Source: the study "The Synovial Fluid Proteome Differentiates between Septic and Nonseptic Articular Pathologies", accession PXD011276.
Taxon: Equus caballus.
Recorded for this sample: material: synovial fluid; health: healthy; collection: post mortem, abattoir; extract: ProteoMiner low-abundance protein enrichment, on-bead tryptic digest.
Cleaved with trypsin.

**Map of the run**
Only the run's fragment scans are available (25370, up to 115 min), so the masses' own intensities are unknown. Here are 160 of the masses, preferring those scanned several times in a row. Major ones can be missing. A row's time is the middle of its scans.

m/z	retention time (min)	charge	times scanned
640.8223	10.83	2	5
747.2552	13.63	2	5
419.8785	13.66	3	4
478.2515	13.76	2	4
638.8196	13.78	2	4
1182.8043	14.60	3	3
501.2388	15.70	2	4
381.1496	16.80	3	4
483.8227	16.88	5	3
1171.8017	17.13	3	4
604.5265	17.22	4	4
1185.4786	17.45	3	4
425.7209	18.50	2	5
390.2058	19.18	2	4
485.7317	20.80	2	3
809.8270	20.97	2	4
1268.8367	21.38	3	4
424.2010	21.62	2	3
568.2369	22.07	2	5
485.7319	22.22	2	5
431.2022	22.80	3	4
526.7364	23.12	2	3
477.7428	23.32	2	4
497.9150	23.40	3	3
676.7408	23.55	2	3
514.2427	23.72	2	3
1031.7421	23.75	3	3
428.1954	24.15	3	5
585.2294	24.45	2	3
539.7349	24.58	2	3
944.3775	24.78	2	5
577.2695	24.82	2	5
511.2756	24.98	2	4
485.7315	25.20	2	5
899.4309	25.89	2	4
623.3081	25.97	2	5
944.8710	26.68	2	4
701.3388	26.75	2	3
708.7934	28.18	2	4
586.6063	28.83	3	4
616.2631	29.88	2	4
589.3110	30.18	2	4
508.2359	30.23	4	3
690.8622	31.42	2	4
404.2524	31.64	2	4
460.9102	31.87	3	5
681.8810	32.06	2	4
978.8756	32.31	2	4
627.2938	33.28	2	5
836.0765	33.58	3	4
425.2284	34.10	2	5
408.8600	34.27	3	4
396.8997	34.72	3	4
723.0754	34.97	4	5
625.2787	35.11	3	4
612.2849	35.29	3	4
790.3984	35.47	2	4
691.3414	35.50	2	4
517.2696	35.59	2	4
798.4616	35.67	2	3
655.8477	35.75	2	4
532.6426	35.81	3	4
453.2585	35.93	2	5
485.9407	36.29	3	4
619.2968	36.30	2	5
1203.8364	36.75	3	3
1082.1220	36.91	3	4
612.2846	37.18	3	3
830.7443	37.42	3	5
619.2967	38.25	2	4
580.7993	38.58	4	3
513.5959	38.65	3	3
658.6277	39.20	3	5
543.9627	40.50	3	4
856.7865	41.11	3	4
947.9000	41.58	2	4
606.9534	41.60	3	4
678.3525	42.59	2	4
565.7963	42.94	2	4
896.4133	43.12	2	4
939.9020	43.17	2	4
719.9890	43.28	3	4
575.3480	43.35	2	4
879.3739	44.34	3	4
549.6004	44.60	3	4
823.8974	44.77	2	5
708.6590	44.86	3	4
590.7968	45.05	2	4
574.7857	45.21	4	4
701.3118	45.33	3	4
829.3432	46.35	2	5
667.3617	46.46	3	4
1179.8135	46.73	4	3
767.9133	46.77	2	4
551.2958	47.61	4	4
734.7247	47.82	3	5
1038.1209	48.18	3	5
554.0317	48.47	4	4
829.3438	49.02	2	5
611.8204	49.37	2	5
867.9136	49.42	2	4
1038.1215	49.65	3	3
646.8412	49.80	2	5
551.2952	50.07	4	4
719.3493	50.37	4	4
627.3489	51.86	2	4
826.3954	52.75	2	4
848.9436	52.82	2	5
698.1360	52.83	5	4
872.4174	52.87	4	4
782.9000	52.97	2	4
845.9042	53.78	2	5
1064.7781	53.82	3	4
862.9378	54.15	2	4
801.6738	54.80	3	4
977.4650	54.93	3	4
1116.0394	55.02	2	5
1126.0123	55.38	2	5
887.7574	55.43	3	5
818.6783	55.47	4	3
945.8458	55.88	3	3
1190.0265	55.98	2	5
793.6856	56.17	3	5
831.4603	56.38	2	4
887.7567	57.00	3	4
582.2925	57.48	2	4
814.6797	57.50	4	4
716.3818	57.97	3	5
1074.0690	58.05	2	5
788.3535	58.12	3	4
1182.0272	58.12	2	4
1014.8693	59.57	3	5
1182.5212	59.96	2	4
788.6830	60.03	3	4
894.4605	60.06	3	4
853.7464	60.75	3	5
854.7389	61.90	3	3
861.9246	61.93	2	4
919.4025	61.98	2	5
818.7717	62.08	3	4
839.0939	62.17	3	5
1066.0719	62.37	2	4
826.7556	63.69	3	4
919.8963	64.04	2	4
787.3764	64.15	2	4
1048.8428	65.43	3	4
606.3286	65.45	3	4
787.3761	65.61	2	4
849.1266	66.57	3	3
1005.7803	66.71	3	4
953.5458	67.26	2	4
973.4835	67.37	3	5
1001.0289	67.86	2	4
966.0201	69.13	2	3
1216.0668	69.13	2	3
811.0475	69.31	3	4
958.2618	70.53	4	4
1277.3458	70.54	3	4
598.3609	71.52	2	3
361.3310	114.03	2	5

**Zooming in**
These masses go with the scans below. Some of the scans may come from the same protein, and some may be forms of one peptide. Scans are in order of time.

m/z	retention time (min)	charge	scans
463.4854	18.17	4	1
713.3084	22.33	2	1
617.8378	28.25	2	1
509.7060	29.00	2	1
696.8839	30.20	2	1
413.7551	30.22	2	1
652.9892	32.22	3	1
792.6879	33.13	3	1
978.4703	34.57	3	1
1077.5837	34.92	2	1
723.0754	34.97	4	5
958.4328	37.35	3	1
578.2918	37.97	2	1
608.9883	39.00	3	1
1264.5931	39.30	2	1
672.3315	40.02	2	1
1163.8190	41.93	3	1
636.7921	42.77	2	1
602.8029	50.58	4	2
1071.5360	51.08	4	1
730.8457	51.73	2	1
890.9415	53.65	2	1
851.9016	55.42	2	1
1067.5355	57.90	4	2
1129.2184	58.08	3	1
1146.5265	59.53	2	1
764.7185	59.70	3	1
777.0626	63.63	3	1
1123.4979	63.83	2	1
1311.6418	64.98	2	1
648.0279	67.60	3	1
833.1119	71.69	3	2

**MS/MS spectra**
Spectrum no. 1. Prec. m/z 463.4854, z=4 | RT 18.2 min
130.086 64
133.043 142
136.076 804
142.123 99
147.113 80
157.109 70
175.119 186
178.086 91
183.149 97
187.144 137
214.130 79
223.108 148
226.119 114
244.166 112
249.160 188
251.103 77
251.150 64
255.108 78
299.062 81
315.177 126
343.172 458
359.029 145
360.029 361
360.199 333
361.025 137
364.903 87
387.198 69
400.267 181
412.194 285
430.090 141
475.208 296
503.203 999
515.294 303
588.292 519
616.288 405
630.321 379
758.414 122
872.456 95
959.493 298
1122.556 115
Peak identities: 147.113: y1 | 244.166: y2 | 400.267: y3 | 515.294: y4 | 630.321: y5 | 758.414: y6 | 872.456: y7 | 959.493: y8 | 1122.556: y9 | 214.130: b2 | 343.172: b3 | 503.203: b4 | 616.288: b5 | 130.086: y1-NH3 | 315.177: a3 | 475.208: a4 | 588.292: a5 | 223.108: int(YS-CO) | 251.103: int(YS) | 133.043: imm(C(cam)) | 136.076: imm(Y)
Likeliest peptide: RGEC(cam)IIYSNKDDRPK - 99%
Protein: Afamin (AFM, F7B3I5)

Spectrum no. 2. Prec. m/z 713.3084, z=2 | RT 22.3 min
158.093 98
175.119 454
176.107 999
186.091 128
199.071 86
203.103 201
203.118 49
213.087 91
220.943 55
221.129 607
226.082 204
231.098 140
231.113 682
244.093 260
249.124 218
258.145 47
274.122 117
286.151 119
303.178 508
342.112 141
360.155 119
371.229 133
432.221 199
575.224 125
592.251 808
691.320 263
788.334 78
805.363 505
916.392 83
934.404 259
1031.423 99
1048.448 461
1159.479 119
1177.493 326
Peak identities: 175.119: y1 | 303.178: y2 | 432.221: y3 | 592.251: y4 | 691.320: y5 | 805.363: y6 | 934.404: y7 | 1048.448: y8 | 1177.493: y9 | 249.124: b2 | 158.093: y1-NH3 | 286.151: y2-NH3 | 575.224: y4-NH3 | 788.334: y6-NH3 | 916.392: y7-H2O | 1031.423: y8-NH3 | 1159.479: y9-H2O | 231.113: b2-H2O | 360.155: b3-H2O | 221.129: a2 | 203.103: int(TE-CO) | 213.087: int(TE-H2O) | 226.082: int(EN-H2O) | 231.098: int(TE) | 244.093: int(EN)
Likeliest peptide: FTENENVC(cam)EQR - 99%
Protein: Afamin (AFM, F7B3I5)

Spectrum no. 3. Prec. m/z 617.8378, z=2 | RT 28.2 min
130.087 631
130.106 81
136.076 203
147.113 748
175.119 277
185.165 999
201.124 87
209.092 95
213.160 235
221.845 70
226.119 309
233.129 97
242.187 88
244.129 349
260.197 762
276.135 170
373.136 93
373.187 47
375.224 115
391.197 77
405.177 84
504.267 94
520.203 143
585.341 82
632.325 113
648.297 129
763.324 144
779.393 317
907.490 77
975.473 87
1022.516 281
Peak identities: 147.113: y1 | 260.197: y2 | 375.224: y3 | 504.267: y4 | 632.325: y5 | 779.393: y6 | 907.490: y7 | 1022.516: y8 | 213.160: b2 | 975.473: b8 | 130.087: y1-NH3 | 242.187: y2-H2O | 585.341: b5-H2O | 185.165: a2 | 244.129: int(DK) | 276.135: int(FQ) | 373.136: int(QED) | 391.197: int(DKF) | 405.177: int(FQE) | 520.203: int(FQED)
Likeliest peptide: LVDKFQEDIK - 99%
Protein: a variant or close relative of Serpin family A member 1 (SERPINA1, A0A5F5PRE7)

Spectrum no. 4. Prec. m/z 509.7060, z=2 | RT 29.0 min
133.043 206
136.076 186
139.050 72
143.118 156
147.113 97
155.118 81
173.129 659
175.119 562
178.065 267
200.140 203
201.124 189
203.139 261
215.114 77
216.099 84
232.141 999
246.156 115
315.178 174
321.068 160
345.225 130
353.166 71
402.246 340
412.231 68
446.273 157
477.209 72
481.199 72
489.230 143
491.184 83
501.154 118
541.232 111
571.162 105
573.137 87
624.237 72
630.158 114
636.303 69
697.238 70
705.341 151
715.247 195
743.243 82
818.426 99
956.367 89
Peak identities: 175.119: y1 | 446.273: y4 | 321.068: b2 | 573.137: b4 | 630.158: b5 | 743.243: b6 | 133.043: a1 | 715.247: a6
Likeliest peptide: C(cam)C(cam)LDGLTR and an aluminium ion in place of three protons (+23.958 Da), position not fixed by the fragments - 90%
Protein: C4a anaphylatoxin (LOC100059239, A0A9L0R7H5)

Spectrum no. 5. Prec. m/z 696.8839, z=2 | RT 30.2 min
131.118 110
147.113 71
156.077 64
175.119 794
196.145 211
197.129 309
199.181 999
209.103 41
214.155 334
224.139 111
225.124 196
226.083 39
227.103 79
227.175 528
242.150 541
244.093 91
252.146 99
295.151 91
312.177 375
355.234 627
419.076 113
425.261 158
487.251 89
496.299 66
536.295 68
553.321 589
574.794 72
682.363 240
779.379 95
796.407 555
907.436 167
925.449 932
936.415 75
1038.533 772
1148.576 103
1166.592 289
Peak identities: 175.119: y1 | 312.177: y2 | 425.261: y3 | 496.299: y4 | 553.321: y5 | 682.363: y6 | 796.407: y7 | 925.449: y8 | 1038.533: y9 | 1166.592: y10 | 227.175: b2 | 355.234: b3 | 295.151: y2-NH3 | 536.295: y5-NH3 | 779.379: y7-NH3 | 907.436: y8-H2O | 1148.576: y10-H2O | 574.794: y10-H2O++ | 199.181: a2 | 214.155: int(LQ-CO) | 226.083: int(EN-H2O) | 242.150: int(LQ) | 244.093: int(EN)
Likeliest peptide: ILQIENEGAIHR - 99%
Protein: C4a anaphylatoxin (LOC100059239, A0A9L0R7H5)

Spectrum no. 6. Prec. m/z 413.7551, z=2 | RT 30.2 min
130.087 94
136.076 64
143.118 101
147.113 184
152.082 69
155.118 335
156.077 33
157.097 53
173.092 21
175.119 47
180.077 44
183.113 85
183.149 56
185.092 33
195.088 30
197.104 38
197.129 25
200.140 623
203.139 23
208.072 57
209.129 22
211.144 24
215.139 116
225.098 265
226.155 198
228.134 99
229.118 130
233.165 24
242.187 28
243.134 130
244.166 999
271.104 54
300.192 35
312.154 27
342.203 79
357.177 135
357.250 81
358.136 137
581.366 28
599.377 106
Peak identities: 147.113: y1 | 244.166: y2 | 357.250: y3 | 599.377: y5 | 300.192: y5++ | 228.134: b2 | 357.177: b3 | 130.087: y1-NH3 | 226.155: y2-H2O | 581.366: y5-H2O | 200.140: a2 | 183.149: int(IP-CO) | 211.144: int(IP) | 215.139: int(EI-CO) | 229.118: int(VE) | 243.134: int(EI) | 342.203: int(VEI)
Likeliest peptide: (cam)-AVEIIPK - 75%
Protein: Gelsolin (GSN, Q28372), if the peptide is right

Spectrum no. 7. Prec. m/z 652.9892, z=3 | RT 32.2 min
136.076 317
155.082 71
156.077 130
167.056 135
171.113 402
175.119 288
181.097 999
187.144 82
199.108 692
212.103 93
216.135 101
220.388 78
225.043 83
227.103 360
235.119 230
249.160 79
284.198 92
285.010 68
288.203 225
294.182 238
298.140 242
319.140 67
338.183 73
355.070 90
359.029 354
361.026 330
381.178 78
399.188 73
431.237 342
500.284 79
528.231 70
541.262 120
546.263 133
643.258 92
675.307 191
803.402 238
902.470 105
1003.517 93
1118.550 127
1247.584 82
Peak identities: 175.119: y1 | 431.237: y4 | 546.263: y5 | 675.307: y6 | 803.402: y7 | 902.470: y8 | 1003.517: y9 | 1118.550: y10 | 1247.584: y11 | 199.108: b2 | 181.097: b2-H2O | 294.182: b3-H2O | 171.113: a2 | 284.198: a3 | 227.103: int(PE) | 298.140: int(PEA) | 399.188: int(PEAT) | 528.231: int(PEATE) | 643.258: int(PEATED)
Likeliest peptide: PTLPEATEDTVKEDAANR - 99%
Protein: Gelsolin (GSN, Q28372)

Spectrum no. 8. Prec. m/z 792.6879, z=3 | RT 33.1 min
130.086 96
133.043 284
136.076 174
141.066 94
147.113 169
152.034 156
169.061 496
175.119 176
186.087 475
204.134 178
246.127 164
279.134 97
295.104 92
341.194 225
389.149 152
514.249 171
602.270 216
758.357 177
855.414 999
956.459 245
Peak identities: 147.113: y1 | 204.134: y2 | 341.194: y3 | 602.270: y5 | 758.357: y7 | 855.414: y8 | 956.459: y9 | 186.087: b2 | 130.086: y1-NH3 | 169.061: b2-NH3 | 389.149: int(C(cam)ID) | 133.043: imm(C(cam))
Likeliest peptide: GQSGSC(cam)IDVNEC(cam)LTPGVC(cam)THGK - 90%
Protein: Latent-transforming growth factor beta-binding protein 2 (LTBP2, A0A3Q2GXC3)

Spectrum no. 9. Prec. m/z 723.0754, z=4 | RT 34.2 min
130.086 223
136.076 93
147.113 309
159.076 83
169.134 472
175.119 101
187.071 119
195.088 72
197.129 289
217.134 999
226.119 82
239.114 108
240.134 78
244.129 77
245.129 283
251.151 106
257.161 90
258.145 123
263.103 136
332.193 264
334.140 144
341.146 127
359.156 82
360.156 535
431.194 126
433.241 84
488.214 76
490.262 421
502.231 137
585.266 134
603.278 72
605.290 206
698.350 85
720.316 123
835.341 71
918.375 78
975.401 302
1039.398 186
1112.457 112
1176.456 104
Peak identities: 147.113: y1 | 332.193: y3 | 433.241: y4 | 490.262: y5 | 605.290: y6 | 720.316: y7 | 835.341: y8 | 1039.398: y10 | 1176.456: y11 | 197.129: b2 | 130.086: y1-NH3 | 257.161: y2-H2O | 258.145: y2-NH3 | 918.375: y9-CH4SO | 975.401: y10-CH4SO | 1112.457: y11-CH4SO | 169.134: a2 | 226.119: int(AAT-H2O) | 244.129: int(AAT) | 334.140: int(FDA) | 359.156: int(DAAT) | 360.156: int(PFD) | 431.194: int(PFDA) | 502.231: int(PFDAA) | 603.278: int(PFDAAT)
Likeliest peptide: VPFDAATLHTSTAMAAQHGM(ox)DDDGTGQK - 90%
Protein: Gelsolin (GSN, Q28372)

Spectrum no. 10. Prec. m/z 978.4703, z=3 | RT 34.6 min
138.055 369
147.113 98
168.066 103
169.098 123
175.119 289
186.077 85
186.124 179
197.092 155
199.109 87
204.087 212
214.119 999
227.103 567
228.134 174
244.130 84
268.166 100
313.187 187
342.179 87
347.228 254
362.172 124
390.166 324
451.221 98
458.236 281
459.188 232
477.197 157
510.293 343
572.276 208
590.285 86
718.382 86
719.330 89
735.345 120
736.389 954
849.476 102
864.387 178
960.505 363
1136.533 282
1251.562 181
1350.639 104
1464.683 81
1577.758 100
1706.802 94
Peak identities: 175.119: y1 | 458.236: y4 | 572.276: y5 | 735.345: y6 | 864.387: y7 | 1136.533: y10 | 1251.562: y11 | 1350.639: y12 | 1464.683: y13 | 1577.758: y14 | 1706.802: y15 | 214.119: b2 | 313.187: b3 | 197.092: b2-NH3 | 186.124: a2 | 342.179: int(NVQ)
Likeliest peptide: VNVQAGAC(cam)EGKLELNVDSGKEYNPGER - 99%
Protein: C4a anaphylatoxin (LOC100059239, A0A9L0R7H5)

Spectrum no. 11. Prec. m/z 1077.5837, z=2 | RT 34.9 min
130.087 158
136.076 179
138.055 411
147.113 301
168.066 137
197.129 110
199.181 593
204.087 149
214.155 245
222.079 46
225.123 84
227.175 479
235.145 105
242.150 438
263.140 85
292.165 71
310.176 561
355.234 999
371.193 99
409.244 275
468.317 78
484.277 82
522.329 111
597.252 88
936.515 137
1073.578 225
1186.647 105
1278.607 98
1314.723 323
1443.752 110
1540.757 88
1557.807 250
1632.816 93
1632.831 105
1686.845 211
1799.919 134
Relative to scan 5, the neutral mass is about 761.40 Da heavier. Shared peaks include that scan's b2 and b3. Shifted by that mass: that scan's y1 to 936.515 (y7 here), y2 to 1073.578 (y8 here), y3 to 1186.647 (y9 here), y5 to 1314.723 (y11 here), y6 to 1443.752 (y12 here).
Peak identities: 147.113: y1 | 310.176: y2 | 409.244: y3 | 522.329: y4 | 936.515: y7 | 1073.578: y8 | 1186.647: y9 | 1314.723: y11 | 1443.752: y12 | 1557.807: y13 | 1686.845: y14 | 1799.919: y15 | 227.175: b2 | 355.234: b3 | 468.317: b4 | 1632.831: b14 | 130.087: y1-NH3 | 292.165: y2-H2O | 199.181: a2 | 214.155: int(LQ-CO) | 235.145: int(VY-CO) | 242.150: int(LQ) | 263.140: int(VY) | 371.193: int(QIE) | 484.277: int(LQIE) | 136.076: imm(Y)
Likeliest peptide: ILQIENEGAIHREEIVYK - 99%
Protein: C4a anaphylatoxin (LOC100059239, A0A9L0R7H5)

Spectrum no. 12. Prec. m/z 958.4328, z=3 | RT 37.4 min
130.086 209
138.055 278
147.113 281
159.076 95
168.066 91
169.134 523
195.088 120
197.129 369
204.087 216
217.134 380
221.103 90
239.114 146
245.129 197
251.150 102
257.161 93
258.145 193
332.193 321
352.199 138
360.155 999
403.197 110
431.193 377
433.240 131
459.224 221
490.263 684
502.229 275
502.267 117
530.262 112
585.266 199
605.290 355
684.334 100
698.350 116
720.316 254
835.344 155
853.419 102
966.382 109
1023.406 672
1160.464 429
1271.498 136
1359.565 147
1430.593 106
Relative to scan 9, the neutral mass is about 16.00 Da lighter. Recurring here: that scan's b2, y1, y3, y4, y5, y6, y7 and y8. Shifted by that mass: scan 9's y10 to 1023.406, y11 to 1160.464.
Peak identities: 147.113: y1 | 332.193: y3 | 433.240: y4 | 490.263: y5 | 605.290: y6 | 720.316: y7 | 835.344: y8 | 966.382: y9 | 1023.406: y10 | 1160.464: y11 | 1359.565: y13 | 1430.593: y14 | 197.129: b2 | 459.224: b4 | 530.262: b5 | 130.086: y1-NH3 | 257.161: y2-H2O | 258.145: y2-NH3 | 1271.498: y12-NH3 | 684.334: b7-H2O | 169.134: a2 | 502.267: a5 | 159.076: int(GT) | 195.088: int(HG) | 217.134: int(PF-CO) | 221.103: int(HT-H2O) | 239.114: int(HT) | 245.129: int(PF) | 251.150: int(LH) | 352.199: int(TLH) | 360.155: int(PFD) | 431.193: int(PFDA) | 502.229: int(PFDAA)
Likeliest peptide: VPFDAATLHTSTAMAAQHGMDDDGTGQK - 99%
Protein: Gelsolin (GSN, Q28372)

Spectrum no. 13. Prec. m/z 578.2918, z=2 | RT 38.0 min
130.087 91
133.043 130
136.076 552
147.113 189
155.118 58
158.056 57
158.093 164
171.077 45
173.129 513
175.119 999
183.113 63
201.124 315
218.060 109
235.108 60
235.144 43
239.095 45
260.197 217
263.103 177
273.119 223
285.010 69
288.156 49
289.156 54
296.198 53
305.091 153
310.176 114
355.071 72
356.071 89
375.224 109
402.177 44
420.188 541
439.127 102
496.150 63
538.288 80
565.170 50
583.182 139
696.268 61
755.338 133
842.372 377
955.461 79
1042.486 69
Peak identities: 147.113: y1 | 260.197: y2 | 375.224: y3 | 538.288: y4 | 755.338: y6 | 842.372: y7 | 955.461: y8 | 1042.486: y9 | 201.124: b2 | 130.087: y1-NH3 | 183.113: b2-H2O | 296.198: b3-H2O | 173.129: a2 | 218.060: int(GC(cam)) | 288.156: int(SIS) | 305.091: int(SGC(cam)) | 439.127: int(C(cam)YD) | 496.150: int(GC(cam)YD) | 133.043: imm(C(cam)) | 136.076: imm(Y)
Likeliest peptide: LSISGC(cam)YDLK - 99%
Protein: Serpin family A member 1 (SERPINA1, A0A5F5PRE7)

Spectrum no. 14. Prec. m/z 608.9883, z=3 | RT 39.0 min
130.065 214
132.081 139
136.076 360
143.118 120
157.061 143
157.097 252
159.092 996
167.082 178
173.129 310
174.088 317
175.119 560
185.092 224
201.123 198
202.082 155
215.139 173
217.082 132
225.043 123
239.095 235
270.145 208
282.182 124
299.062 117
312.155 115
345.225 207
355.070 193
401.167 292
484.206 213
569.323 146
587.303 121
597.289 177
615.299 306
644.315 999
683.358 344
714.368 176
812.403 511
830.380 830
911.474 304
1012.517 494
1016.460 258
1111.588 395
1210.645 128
Peak identities: 175.119: y1 | 345.225: y3 | 683.358: y6 | 812.403: y7 | 911.474: y8 | 1012.517: y9 | 1111.588: y10 | 1210.645: y11 | 185.092: b2 | 401.167: b4 | 615.299: b6 | 714.368: b7 | 167.082: b2-H2O | 484.206: b5-H2O | 597.289: b6-H2O | 157.097: a2 | 587.303: a6 | 173.129: int(VT-CO) | 174.088: int(NS-CO) | 201.123: int(VT) | 202.082: int(NS) | 215.139: int(TL) | 217.082: int(TD)
Likeliest peptide: PSTDTLVVTVENSHGLR - 99%
Protein: C4a anaphylatoxin (LOC100059239, A0A9L0R7H5)

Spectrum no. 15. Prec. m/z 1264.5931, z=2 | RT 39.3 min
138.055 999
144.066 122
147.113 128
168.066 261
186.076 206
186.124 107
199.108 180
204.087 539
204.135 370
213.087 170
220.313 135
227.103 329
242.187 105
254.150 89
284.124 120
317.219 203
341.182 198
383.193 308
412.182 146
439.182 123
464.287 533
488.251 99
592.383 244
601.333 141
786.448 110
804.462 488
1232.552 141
Peak identities: 147.113: y1 | 204.135: y2 | 317.219: y3 | 213.087: b2 | 284.124: b3 | 412.182: b4 | 186.124: y2-H2O
Likeliest peptide: DPAQELQPPAAGDPQASAGGDTHLGK - 60%
Protein: TBC1 domain family member 9B (TBC1D9B, A0A3Q2H6F3), if the peptide is right

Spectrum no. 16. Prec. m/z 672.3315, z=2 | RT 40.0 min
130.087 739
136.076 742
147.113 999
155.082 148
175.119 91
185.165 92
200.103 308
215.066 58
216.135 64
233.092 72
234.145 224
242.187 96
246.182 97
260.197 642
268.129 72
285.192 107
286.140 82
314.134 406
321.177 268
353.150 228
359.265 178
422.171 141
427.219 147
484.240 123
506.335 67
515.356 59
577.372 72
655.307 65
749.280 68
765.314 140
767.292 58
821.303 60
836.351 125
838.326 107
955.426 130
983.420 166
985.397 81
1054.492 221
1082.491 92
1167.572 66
Peak identities: 147.113: y1 | 260.197: y2 | 359.265: y3 | 506.335: y4 | 577.372: y5 | 200.103: b3 | 767.292: b8 | 838.326: b9 | 985.397: b10 | 130.087: y1-NH3 | 242.187: y2-H2O | 749.280: b8-H2O | 821.303: b9-NH3
Likeliest peptide: AGALNSNDAFVLK plus an aluminium ion in place of three protons (+23.958 Da), site not determined - 90%
Protein: Gelsolin (GSN, Q28372)

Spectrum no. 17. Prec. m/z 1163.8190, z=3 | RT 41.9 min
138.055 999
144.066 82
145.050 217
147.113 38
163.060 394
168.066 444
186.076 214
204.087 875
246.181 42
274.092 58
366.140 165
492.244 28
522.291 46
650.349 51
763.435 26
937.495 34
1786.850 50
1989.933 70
Peak identities: 147.113: y1 | 246.181: y2 | 522.291: y4 | 650.349: y5 | 763.435: y6 | 937.495: y8 | 138.055: oxonium HexNAc fragment | 144.066: oxonium HexNAc fragment | 168.066: oxonium HexNAc-2H2O | 186.076: oxonium HexNAc-H2O | 204.087: oxonium HexNAc | 366.140: oxonium HexHexNAc | 1786.850: Y0 | 1989.933: Y1
Likeliest peptide: FSDGLESN(HexNAc2Hex8)SSIQFEVK - 90%
Protein: C4a anaphylatoxin (LOC100059239, A0A9L0R7H5)

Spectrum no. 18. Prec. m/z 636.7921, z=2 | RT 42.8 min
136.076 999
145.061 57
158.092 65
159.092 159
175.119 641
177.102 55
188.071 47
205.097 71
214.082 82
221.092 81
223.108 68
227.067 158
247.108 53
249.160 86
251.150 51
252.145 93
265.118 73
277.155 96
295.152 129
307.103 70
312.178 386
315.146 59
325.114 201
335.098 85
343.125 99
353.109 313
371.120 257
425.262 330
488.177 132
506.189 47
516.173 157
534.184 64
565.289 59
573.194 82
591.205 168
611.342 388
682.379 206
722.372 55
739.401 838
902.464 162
Peak identities: 175.119: y1 | 312.178: y2 | 425.262: y3 | 611.342: y4 | 682.379: y5 | 739.401: y6 | 902.464: y7 | 227.067: b2 | 371.120: b4 | 534.184: b5 | 591.205: b6 | 158.092: y1-NH3 | 295.152: y2-NH3 | 722.372: y6-NH3 | 353.109: b4-H2O | 516.173: b5-H2O | 573.194: b6-H2O | 343.125: a4 | 506.189: a5 | 145.061: int(GS) | 221.092: int(YG) | 251.150: int(LH) | 315.146: int(GAW) | 136.076: imm(Y) | 159.092: imm(W)
Likeliest peptide: (pyro)-QDGSYGAWLHR - 99%
Protein: C4a anaphylatoxin (LOC100059239, A0A9L0R7H5)

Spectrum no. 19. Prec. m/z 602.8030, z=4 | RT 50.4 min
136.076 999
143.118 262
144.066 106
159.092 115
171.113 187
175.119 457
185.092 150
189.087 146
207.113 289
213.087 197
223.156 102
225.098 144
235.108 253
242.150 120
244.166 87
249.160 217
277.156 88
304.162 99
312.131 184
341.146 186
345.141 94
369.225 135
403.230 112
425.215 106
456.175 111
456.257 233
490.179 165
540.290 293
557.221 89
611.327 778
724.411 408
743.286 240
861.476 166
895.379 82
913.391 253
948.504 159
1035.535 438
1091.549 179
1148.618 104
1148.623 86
Peak identities: 175.119: y1 | 304.162: y2 | 403.230: y3 | 540.290: y4 | 611.327: y5 | 724.411: y6 | 861.476: y7 | 948.504: y8 | 1035.535: y9 | 1148.618: y10 | 213.087: b2 | 456.175: b4 | 557.221: b5 | 743.286: b7 | 913.391: b9 | 895.379: b9-H2O | 185.092: a2 | 143.118: int(GL-CO) | 171.113: int(GL) | 207.113: int(AY-CO) | 225.098: int(SH) | 235.108: int(AY) | 242.150: int(GLA) | 249.160: int(YL-CO) | 277.156: int(YL) | 312.131: int(SSH) | 341.146: int(PDQ) | 345.141: int(DQT) | 425.215: int(LSSH) | 136.076: imm(Y)
Likeliest peptide: DPDQTEGLGLAYLSSHIAHVER - 98%
Protein: Gelsolin (GSN, Q28372)

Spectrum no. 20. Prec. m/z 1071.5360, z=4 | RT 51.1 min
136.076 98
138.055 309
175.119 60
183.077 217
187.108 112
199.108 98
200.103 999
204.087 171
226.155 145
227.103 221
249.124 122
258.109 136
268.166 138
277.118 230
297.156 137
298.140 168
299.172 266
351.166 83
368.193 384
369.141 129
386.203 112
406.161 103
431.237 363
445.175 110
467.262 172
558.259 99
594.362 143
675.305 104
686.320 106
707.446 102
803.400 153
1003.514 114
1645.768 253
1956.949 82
Relative to scan 7, this peptide measures about 2326.17 Da heavier. The peaks in common include scan 7's y1, y4, y6, y7 and y9.
Peak identities: 175.119: y1 | 431.237: y4 | 675.305: y6 | 803.400: y7 | 1003.514: y9 | 1645.768: y15 | 1956.949: y18 | 200.103: b2 | 299.172: b3 | 386.203: b4 | 183.077: b2-NH3 | 368.193: b4-H2O | 467.262: b5-H2O | 187.108: int(VS) | 199.108: int(PT) | 226.155: int(PK) | 227.103: int(EP) | 249.124: int(FE-CO) | 258.109: int(EGA) | 268.166: int(LGP) | 277.118: int(FE) | 298.140: int(AEP) | 406.161: int(FEE) | 445.175: int(PEAM(ox)) | 558.259: int(PEAM(ox)L) | 686.320: int(PEAM(ox)LQ)
Likeliest peptide: AQVSVFEEGAEPEAM(ox)LQVLGPKPTLPEATEDTVKEDAANR - 90%
Protein: Gelsolin (GSN, Q28372)

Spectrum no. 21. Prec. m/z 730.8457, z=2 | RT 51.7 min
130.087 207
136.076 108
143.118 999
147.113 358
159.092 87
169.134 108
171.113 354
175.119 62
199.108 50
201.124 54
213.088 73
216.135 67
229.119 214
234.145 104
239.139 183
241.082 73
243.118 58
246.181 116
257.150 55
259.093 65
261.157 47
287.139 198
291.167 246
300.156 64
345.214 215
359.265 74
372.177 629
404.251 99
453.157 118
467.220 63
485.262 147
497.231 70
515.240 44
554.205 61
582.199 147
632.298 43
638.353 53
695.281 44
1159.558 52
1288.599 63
Peak identities: 147.113: y1 | 234.145: y2 | 291.167: y3 | 404.251: y4 | 638.353: y6 | 171.113: b2 | 300.156: b3 | 453.157: b4 | 582.199: b5 | 695.281: b6 | 130.087: y1-NH3 | 216.135: y2-H2O | 143.118: a2 | 554.205: a5 | 201.124: int(SL)
Likeliest peptide: GIEEELQFSLGSK + an aluminium ion in place of three protons (+23.958 Da) (site open) - 90%
Protein: C4a anaphylatoxin (LOC100059239, A0A9L0R7H5)

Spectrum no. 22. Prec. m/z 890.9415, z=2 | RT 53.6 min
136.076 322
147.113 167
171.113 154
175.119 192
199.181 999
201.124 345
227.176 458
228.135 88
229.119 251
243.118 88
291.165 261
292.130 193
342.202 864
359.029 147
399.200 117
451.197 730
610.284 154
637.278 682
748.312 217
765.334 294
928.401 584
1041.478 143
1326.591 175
Peak identities: 147.113: y1 | 291.165: y3 | 451.197: y4 | 637.278: y5 | 765.334: y6 | 928.401: y7 | 1041.478: y8 | 1326.591: y11 | 227.176: b2 | 342.202: b3 | 748.312: y6-NH3 | 199.181: a2 | 171.113: int(LG) | 201.124: int(LD-CO) | 228.135: int(NI) | 229.119: int(LD) | 292.130: int(YQ) | 399.200: int(LGNN) | 136.076: imm(Y)
Likeliest peptide: ILDLGNNIYQWC(cam)GSK - 99%
Protein: Gelsolin (GSN, Q28372)

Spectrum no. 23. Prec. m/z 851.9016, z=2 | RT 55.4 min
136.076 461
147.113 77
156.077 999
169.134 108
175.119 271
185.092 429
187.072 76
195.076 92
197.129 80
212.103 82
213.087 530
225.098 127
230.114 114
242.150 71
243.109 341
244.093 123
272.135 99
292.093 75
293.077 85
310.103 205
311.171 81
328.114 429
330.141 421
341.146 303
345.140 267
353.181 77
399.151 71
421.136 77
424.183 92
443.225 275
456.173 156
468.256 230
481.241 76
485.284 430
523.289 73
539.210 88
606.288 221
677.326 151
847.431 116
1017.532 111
Against scan 19, this peptide measures about 705.39 Da lighter. Shared peaks include scan 19's b2 and b4. Shifted by that mass: that scan's y7 to 156.077 (y1 here), y8 to 243.109 (y2 here), y9 to 330.141 (y3 here), y10 to 443.225 (y4 here).
Peak identities: 156.077: y1 | 243.109: y2 | 330.141: y3 | 443.225: y4 | 606.288: y5 | 677.326: y6 | 847.431: y8 | 1017.532: y10 | 213.087: b2 | 328.114: b3 | 456.173: b4 | 225.098: y2-H2O | 195.076: b2-H2O | 310.103: b3-H2O | 539.210: b5-H2O | 185.092: a2 | 187.072: int(EG) | 212.103: int(QT-H2O) | 230.114: int(QT) | 242.150: int(GLA) | 244.093: int(DQ) | 341.146: int(PDQ) | 345.140: int(DQT) | 136.076: imm(Y)
Likeliest peptide: DPDQTEGLGLAYLSSH - 99%
Protein: Gelsolin (GSN, Q28372)

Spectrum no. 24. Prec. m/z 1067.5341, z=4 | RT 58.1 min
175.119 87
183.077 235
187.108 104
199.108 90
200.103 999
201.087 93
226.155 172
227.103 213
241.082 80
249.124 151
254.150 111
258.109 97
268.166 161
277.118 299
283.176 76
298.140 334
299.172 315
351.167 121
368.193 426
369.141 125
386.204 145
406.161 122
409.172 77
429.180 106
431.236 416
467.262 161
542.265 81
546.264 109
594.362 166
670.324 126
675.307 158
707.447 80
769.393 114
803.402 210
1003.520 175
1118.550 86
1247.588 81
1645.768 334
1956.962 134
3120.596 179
Compared with scan 20, the neutral mass is about 16.01 Da lighter. The peaks in common include scan 20's b4, y1, y4, y6, y7, y9, y15 and y18.
Peak identities: 175.119: y1 | 431.236: y4 | 546.264: y5 | 675.307: y6 | 803.402: y7 | 1003.520: y9 | 1118.550: y10 | 1247.588: y11 | 1645.768: y15 | 1956.962: y18 | 3120.596: y29 | 200.103: b2 | 299.172: b3 | 386.204: b4 | 183.077: b2-NH3 | 368.193: b4-H2O | 467.262: b5-H2O | 187.108: int(VS) | 199.108: int(PT) | 201.087: int(AE) | 226.155: int(PK) | 227.103: int(EP) | 249.124: int(FE-CO) | 258.109: int(EGA) | 268.166: int(LGP) | 277.118: int(FE) | 283.176: int(GPK) | 298.140: int(AEP) | 406.161: int(FEE) | 429.180: int(PEAM) | 542.265: int(PEAML) | 670.324: int(PEAMLQ)
Likeliest peptide: AQVSVFEEGAEPEAMLQVLGPKPTLPEATEDTVKEDAANR - 90%
Protein: Gelsolin (GSN, Q28372)

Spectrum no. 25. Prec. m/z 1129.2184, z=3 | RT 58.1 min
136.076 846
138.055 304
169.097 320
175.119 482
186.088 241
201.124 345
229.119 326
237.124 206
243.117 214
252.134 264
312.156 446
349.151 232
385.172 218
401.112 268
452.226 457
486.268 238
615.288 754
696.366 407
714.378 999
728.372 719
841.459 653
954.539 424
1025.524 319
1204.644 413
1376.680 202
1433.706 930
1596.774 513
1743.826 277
Peak identities: 175.119: y1 | 452.226: y3 | 615.288: y4 | 728.372: y5 | 841.459: y6 | 954.539: y7 | 1204.644: y9 | 1376.680: y11 | 1433.706: y12 | 1596.774: y13 | 1743.826: y14 | 229.119: b2 | 714.378: b7 | 1025.524: b10 | 696.366: b7-H2O | 201.124: a2 | 169.097: int(PA) | 186.088: int(GQ) | 312.156: int(PVD) | 349.151: int(YGQ) | 385.172: int(DPAT) | 136.076: imm(Y)
Likeliest peptide: VEGSNKVPVDPATYGQFYGGDSYIILYNYR - 90%
Protein: Gelsolin (GSN, Q28372)

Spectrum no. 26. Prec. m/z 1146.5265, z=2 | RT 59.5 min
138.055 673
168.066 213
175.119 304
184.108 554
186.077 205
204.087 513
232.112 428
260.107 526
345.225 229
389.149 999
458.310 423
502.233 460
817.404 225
Peak identities: 175.119: y1 | 345.225: y3 | 458.310: y4 | 817.404: y7 | 260.107: b2 | 389.149: b3 | 502.233: b4 | 232.112: a2
Likeliest peptide: (cam)-AMELLQEEDLMDEDDIAVR - 40%
Protein: C4a anaphylatoxin (LOC100059239, A0A9L0R7H5), if the peptide is right

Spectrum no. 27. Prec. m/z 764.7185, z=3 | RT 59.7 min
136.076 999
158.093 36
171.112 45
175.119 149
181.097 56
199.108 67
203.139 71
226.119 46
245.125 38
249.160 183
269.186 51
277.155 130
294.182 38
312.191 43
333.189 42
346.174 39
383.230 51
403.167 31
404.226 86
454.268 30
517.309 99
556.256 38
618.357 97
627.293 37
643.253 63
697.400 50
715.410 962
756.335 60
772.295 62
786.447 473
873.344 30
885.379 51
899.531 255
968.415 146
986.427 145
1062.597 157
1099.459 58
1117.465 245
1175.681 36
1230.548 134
Peak identities: 175.119: y1 | 333.189: y3 | 404.226: y4 | 517.309: y5 | 618.357: y6 | 715.410: y7 | 786.447: y8 | 899.531: y9 | 1062.597: y10 | 1175.681: y11 | 556.256: b5 | 627.293: b6 | 756.335: b7 | 885.379: b8 | 986.427: b9 | 1117.465: b10 | 1230.548: b11 | 158.093: y1-NH3 | 245.125: y2-NH3 | 697.400: y7-H2O | 968.415: b9-H2O | 1099.459: b10-H2O | 171.112: int(PT-CO) | 181.097: int(PT-H2O) | 199.108: int(PT) | 226.119: int(PQ) | 249.160: int(LY-CO) | 277.155: int(LY) | 294.182: int(PTL-H2O) | 312.191: int(PTL) | 383.230: int(LAPT) | 454.268: int(PTLAA) | 643.253: int(PQGC(cam)AE) | 136.076: imm(Y)
Likeliest peptide: LPQGC(cam)AEQ(deam)TMLYLAPTLAASR - 98%
Protein: C4a anaphylatoxin (LOC100059239, A0A9L0R7H5)

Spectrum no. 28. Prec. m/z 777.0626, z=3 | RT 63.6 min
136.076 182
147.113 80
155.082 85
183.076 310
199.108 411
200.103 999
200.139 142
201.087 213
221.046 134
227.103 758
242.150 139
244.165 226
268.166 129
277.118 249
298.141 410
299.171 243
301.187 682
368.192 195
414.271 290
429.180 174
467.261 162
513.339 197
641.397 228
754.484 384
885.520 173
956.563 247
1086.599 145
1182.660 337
Relative to scan 24, this peptide measures about 1937.94 Da lighter. Shared peaks include that scan's b2 and b3. Shifted by that mass: that scan's y29 to 1182.660 (y11 here).
Peak identities: 147.113: y1 | 244.165: y2 | 301.187: y3 | 414.271: y4 | 513.339: y5 | 641.397: y6 | 754.484: y7 | 885.520: y8 | 956.563: y9 | 1182.660: y11 | 200.103: b2 | 299.171: b3 | 183.076: b2-NH3 | 368.192: b4-H2O | 467.261: b5-H2O | 155.082: int(GP) | 199.108: int(EP-CO) | 201.087: int(AE) | 227.103: int(EP) | 242.150: int(LQ) | 268.166: int(LGP) | 277.118: int(FE) | 298.141: int(AEP) | 429.180: int(PEAM)
Likeliest peptide: AQVSVFEEGAEPEAMLQVLGPK - 99%
Protein: Gelsolin (GSN, Q28372)

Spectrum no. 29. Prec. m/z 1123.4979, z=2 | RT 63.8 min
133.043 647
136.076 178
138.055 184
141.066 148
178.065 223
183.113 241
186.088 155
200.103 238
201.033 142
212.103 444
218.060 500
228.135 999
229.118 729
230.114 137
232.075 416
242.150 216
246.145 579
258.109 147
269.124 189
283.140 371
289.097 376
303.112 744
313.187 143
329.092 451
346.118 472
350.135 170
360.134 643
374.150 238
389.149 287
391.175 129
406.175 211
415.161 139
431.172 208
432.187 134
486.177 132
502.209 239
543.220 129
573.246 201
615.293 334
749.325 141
Peak identities: 246.145: y2 | 406.175: y3 | 749.325: y7 | 303.112: b3 | 374.150: b4 | 502.209: b5 | 615.293: b6 | 228.135: y2-H2O | 229.118: y2-NH3 | 389.149: y3-NH3 | 313.187: int(AQL) | 346.118: int(QGC(cam)) | 350.135: int(SDF) | 360.134: int(C(cam)AQ) | 431.172: int(AC(cam)AQ) | 133.043: imm(C(cam)) | 136.076: imm(Y)
Likeliest peptide: AAC(cam)AQLSDFLQEYGTQGC(cam)QV - 90%
Protein: C4a anaphylatoxin (LOC100059239, A0A9L0R7H5)

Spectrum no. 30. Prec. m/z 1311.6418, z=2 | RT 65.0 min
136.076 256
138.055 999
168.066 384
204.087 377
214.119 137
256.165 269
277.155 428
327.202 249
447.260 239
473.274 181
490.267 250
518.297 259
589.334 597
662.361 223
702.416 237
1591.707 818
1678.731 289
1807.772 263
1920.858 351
Peak identities: 662.361: y5 | 1591.707: y14 | 1678.731: y15 | 1807.772: y16 | 1920.858: y17 | 277.155: b2 | 447.260: b4 | 518.297: b5 | 589.334: b6 | 702.416: b7 | 214.119: int(AAA) | 256.165: int(AAI) | 327.202: int(AAAI) | 136.076: imm(Y)
Likeliest peptide: LYVAAAIIESPGGEMEEAELTSWR - 90%
Protein: C4a anaphylatoxin (LOC100059239, A0A9L0R7H5)

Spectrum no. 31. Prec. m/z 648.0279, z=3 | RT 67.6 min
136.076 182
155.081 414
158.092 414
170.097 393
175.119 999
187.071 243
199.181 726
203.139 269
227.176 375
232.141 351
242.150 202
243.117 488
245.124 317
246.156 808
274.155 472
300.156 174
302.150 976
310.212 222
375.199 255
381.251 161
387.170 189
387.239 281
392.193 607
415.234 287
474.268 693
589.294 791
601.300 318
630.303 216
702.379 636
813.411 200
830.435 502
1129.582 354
Peak identities: 175.119: y1 | 246.156: y2 | 375.199: y3 | 474.268: y4 | 589.294: y5 | 702.379: y6 | 830.435: y7 | 1129.582: y10 | 227.176: b2 | 158.092: y1-NH3 | 813.411: y7-NH3 | 310.212: b3-H2O | 381.251: b4-H2O | 199.181: a2 | 155.081: int(PG) | 187.071: int(GE) | 242.150: int(IQ) | 300.156: int(LGE) | 302.150: int(PGF) | 415.234: int(PGFL) | 601.300: int(PGFLGE)
Likeliest peptide: ILTAPGFLGEIQLDVEAR - 99%
Protein: C4a anaphylatoxin (LOC100059239, A0A9L0R7H5)

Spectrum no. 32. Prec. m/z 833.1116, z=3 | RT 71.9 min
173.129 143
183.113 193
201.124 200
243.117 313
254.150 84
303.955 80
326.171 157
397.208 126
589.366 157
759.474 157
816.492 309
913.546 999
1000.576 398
Peak identities: 589.366: y5 | 759.474: y7 | 816.492: y8 | 913.546: y9 | 1000.576: y10 | 201.124: b2 | 183.113: b2-H2O | 254.150: b3-H2O | 173.129: a2 | 326.171: int(DPL) | 397.208: int(PLDA)
Likeliest peptide: VTASDPLDALGSEGALSPGGLTSLLR - 60%
Protein: C4a anaphylatoxin (LOC100059239, A0A9L0R7H5), if the peptide is right

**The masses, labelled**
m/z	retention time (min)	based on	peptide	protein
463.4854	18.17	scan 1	RGEC(cam)IIYSNKDDRPK	AFM
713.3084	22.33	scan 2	FTENENVC(cam)EQR	AFM
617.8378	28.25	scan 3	LVDKFQEDIK	a variant or close relative of SERPINA1
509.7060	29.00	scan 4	C(cam)C(cam)LDGLTR + an aluminium ion in place of three protons (+23.958 Da) (site open)	C4a anaphylatoxin (A0A9L0R7H5)
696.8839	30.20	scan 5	ILQIENEGAIHR	C4a anaphylatoxin (A0A9L0R7H5)
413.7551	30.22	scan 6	(cam)-AVEIIPK (uncertain)	GSN, if the peptide is right
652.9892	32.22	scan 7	PTLPEATEDTVKEDAANR	GSN
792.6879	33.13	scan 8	GQSGSC(cam)IDVNEC(cam)LTPGVC(cam)THGK	LTBP2
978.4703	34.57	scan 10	VNVQAGAC(cam)EGKLELNVDSGKEYNPGER	C4a anaphylatoxin (A0A9L0R7H5)
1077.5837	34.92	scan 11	ILQIENEGAIHREEIVYK	C4a anaphylatoxin (A0A9L0R7H5)
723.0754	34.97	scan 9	VPFDAATLHTSTAMAAQHGM(ox)DDDGTGQK	GSN
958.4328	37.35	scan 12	VPFDAATLHTSTAMAAQHGMDDDGTGQK	GSN
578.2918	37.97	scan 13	LSISGC(cam)YDLK	SERPINA1
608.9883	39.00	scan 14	PSTDTLVVTVENSHGLR	C4a anaphylatoxin (A0A9L0R7H5)
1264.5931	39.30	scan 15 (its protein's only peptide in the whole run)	DPAQELQPPAAGDPQASAGGDTHLGK (uncertain)	TBC1D9B, if the peptide is right (rests on one peptide)
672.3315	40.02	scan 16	AGALNSNDAFVLK and an aluminium ion in place of three protons (+23.958 Da), position not fixed by the fragments	GSN
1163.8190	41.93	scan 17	FSDGLESN(HexNAc2Hex8)SSIQFEVK	C4a anaphylatoxin (A0A9L0R7H5)
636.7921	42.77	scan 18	(pyro)-QDGSYGAWLHR	C4a anaphylatoxin (A0A9L0R7H5)
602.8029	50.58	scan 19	DPDQTEGLGLAYLSSHIAHVER	GSN
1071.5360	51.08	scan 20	AQVSVFEEGAEPEAM(ox)LQVLGPKPTLPEATEDTVKEDAANR	GSN
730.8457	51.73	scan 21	GIEEELQFSLGSK, carrying an aluminium ion in place of three protons (+23.958 Da) at an undetermined site	C4a anaphylatoxin (A0A9L0R7H5)
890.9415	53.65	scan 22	ILDLGNNIYQWC(cam)GSK	GSN
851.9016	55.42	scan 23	DPDQTEGLGLAYLSSH	GSN
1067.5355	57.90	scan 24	AQVSVFEEGAEPEAMLQVLGPKPTLPEATEDTVKEDAANR	GSN
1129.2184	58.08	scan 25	VEGSNKVPVDPATYGQFYGGDSYIILYNYR	GSN
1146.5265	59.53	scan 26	(cam)-AMELLQEEDLMDEDDIAVR (only a guess)	C4a anaphylatoxin (A0A9L0R7H5), if the peptide is right
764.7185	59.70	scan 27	LPQGC(cam)AEQ(deam)TMLYLAPTLAASR	C4a anaphylatoxin (A0A9L0R7H5)
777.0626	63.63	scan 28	AQVSVFEEGAEPEAMLQVLGPK	GSN
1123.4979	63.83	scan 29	AAC(cam)AQLSDFLQEYGTQGC(cam)QV	C4a anaphylatoxin (A0A9L0R7H5)
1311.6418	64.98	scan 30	LYVAAAIIESPGGEMEEAELTSWR	C4a anaphylatoxin (A0A9L0R7H5)
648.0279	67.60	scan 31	ILTAPGFLGEIQLDVEAR	C4a anaphylatoxin (A0A9L0R7H5)
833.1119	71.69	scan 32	VTASDPLDALGSEGALSPGGLTSLLR (uncertain)	C4a anaphylatoxin (A0A9L0R7H5), if the peptide is right

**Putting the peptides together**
- Scans 1 and 2: 2 peptides of Afamin (AFM, F7B3I5). These scans cover residues 310-324 and 333-343 of its 604 residues.
- Scans 3 and 13: 2 peptides of Serpin family A member 1 (SERPINA1, A0A5F5PRE7) or of its close relatives.
- Scans 4, 5, 10, 11, 14, 17, 18, 21, 27, 29, 30 and 31: 12 peptides of C4a anaphylatoxin (LOC100059239, A0A9L0R7H5). These scans cover residues 169-185, 219-234, 252-269, 338-361, 560-586, 702-709, 930-947, 1006-1026, 1062-1072, 1353-1365 and 1725-1744 of its 1744 residues. Scans 26 and 32 may belong here too.
- Scans 7, 9, 12, 16, 19, 20, 22, 23, 24, 25 and 28: 9 peptides of Gelsolin (GSN, Q28372). These scans cover residues 166-180, 205-244, 347-396, 401-430 and 534-546 of its 731 residues. Scan 6 may belong here too.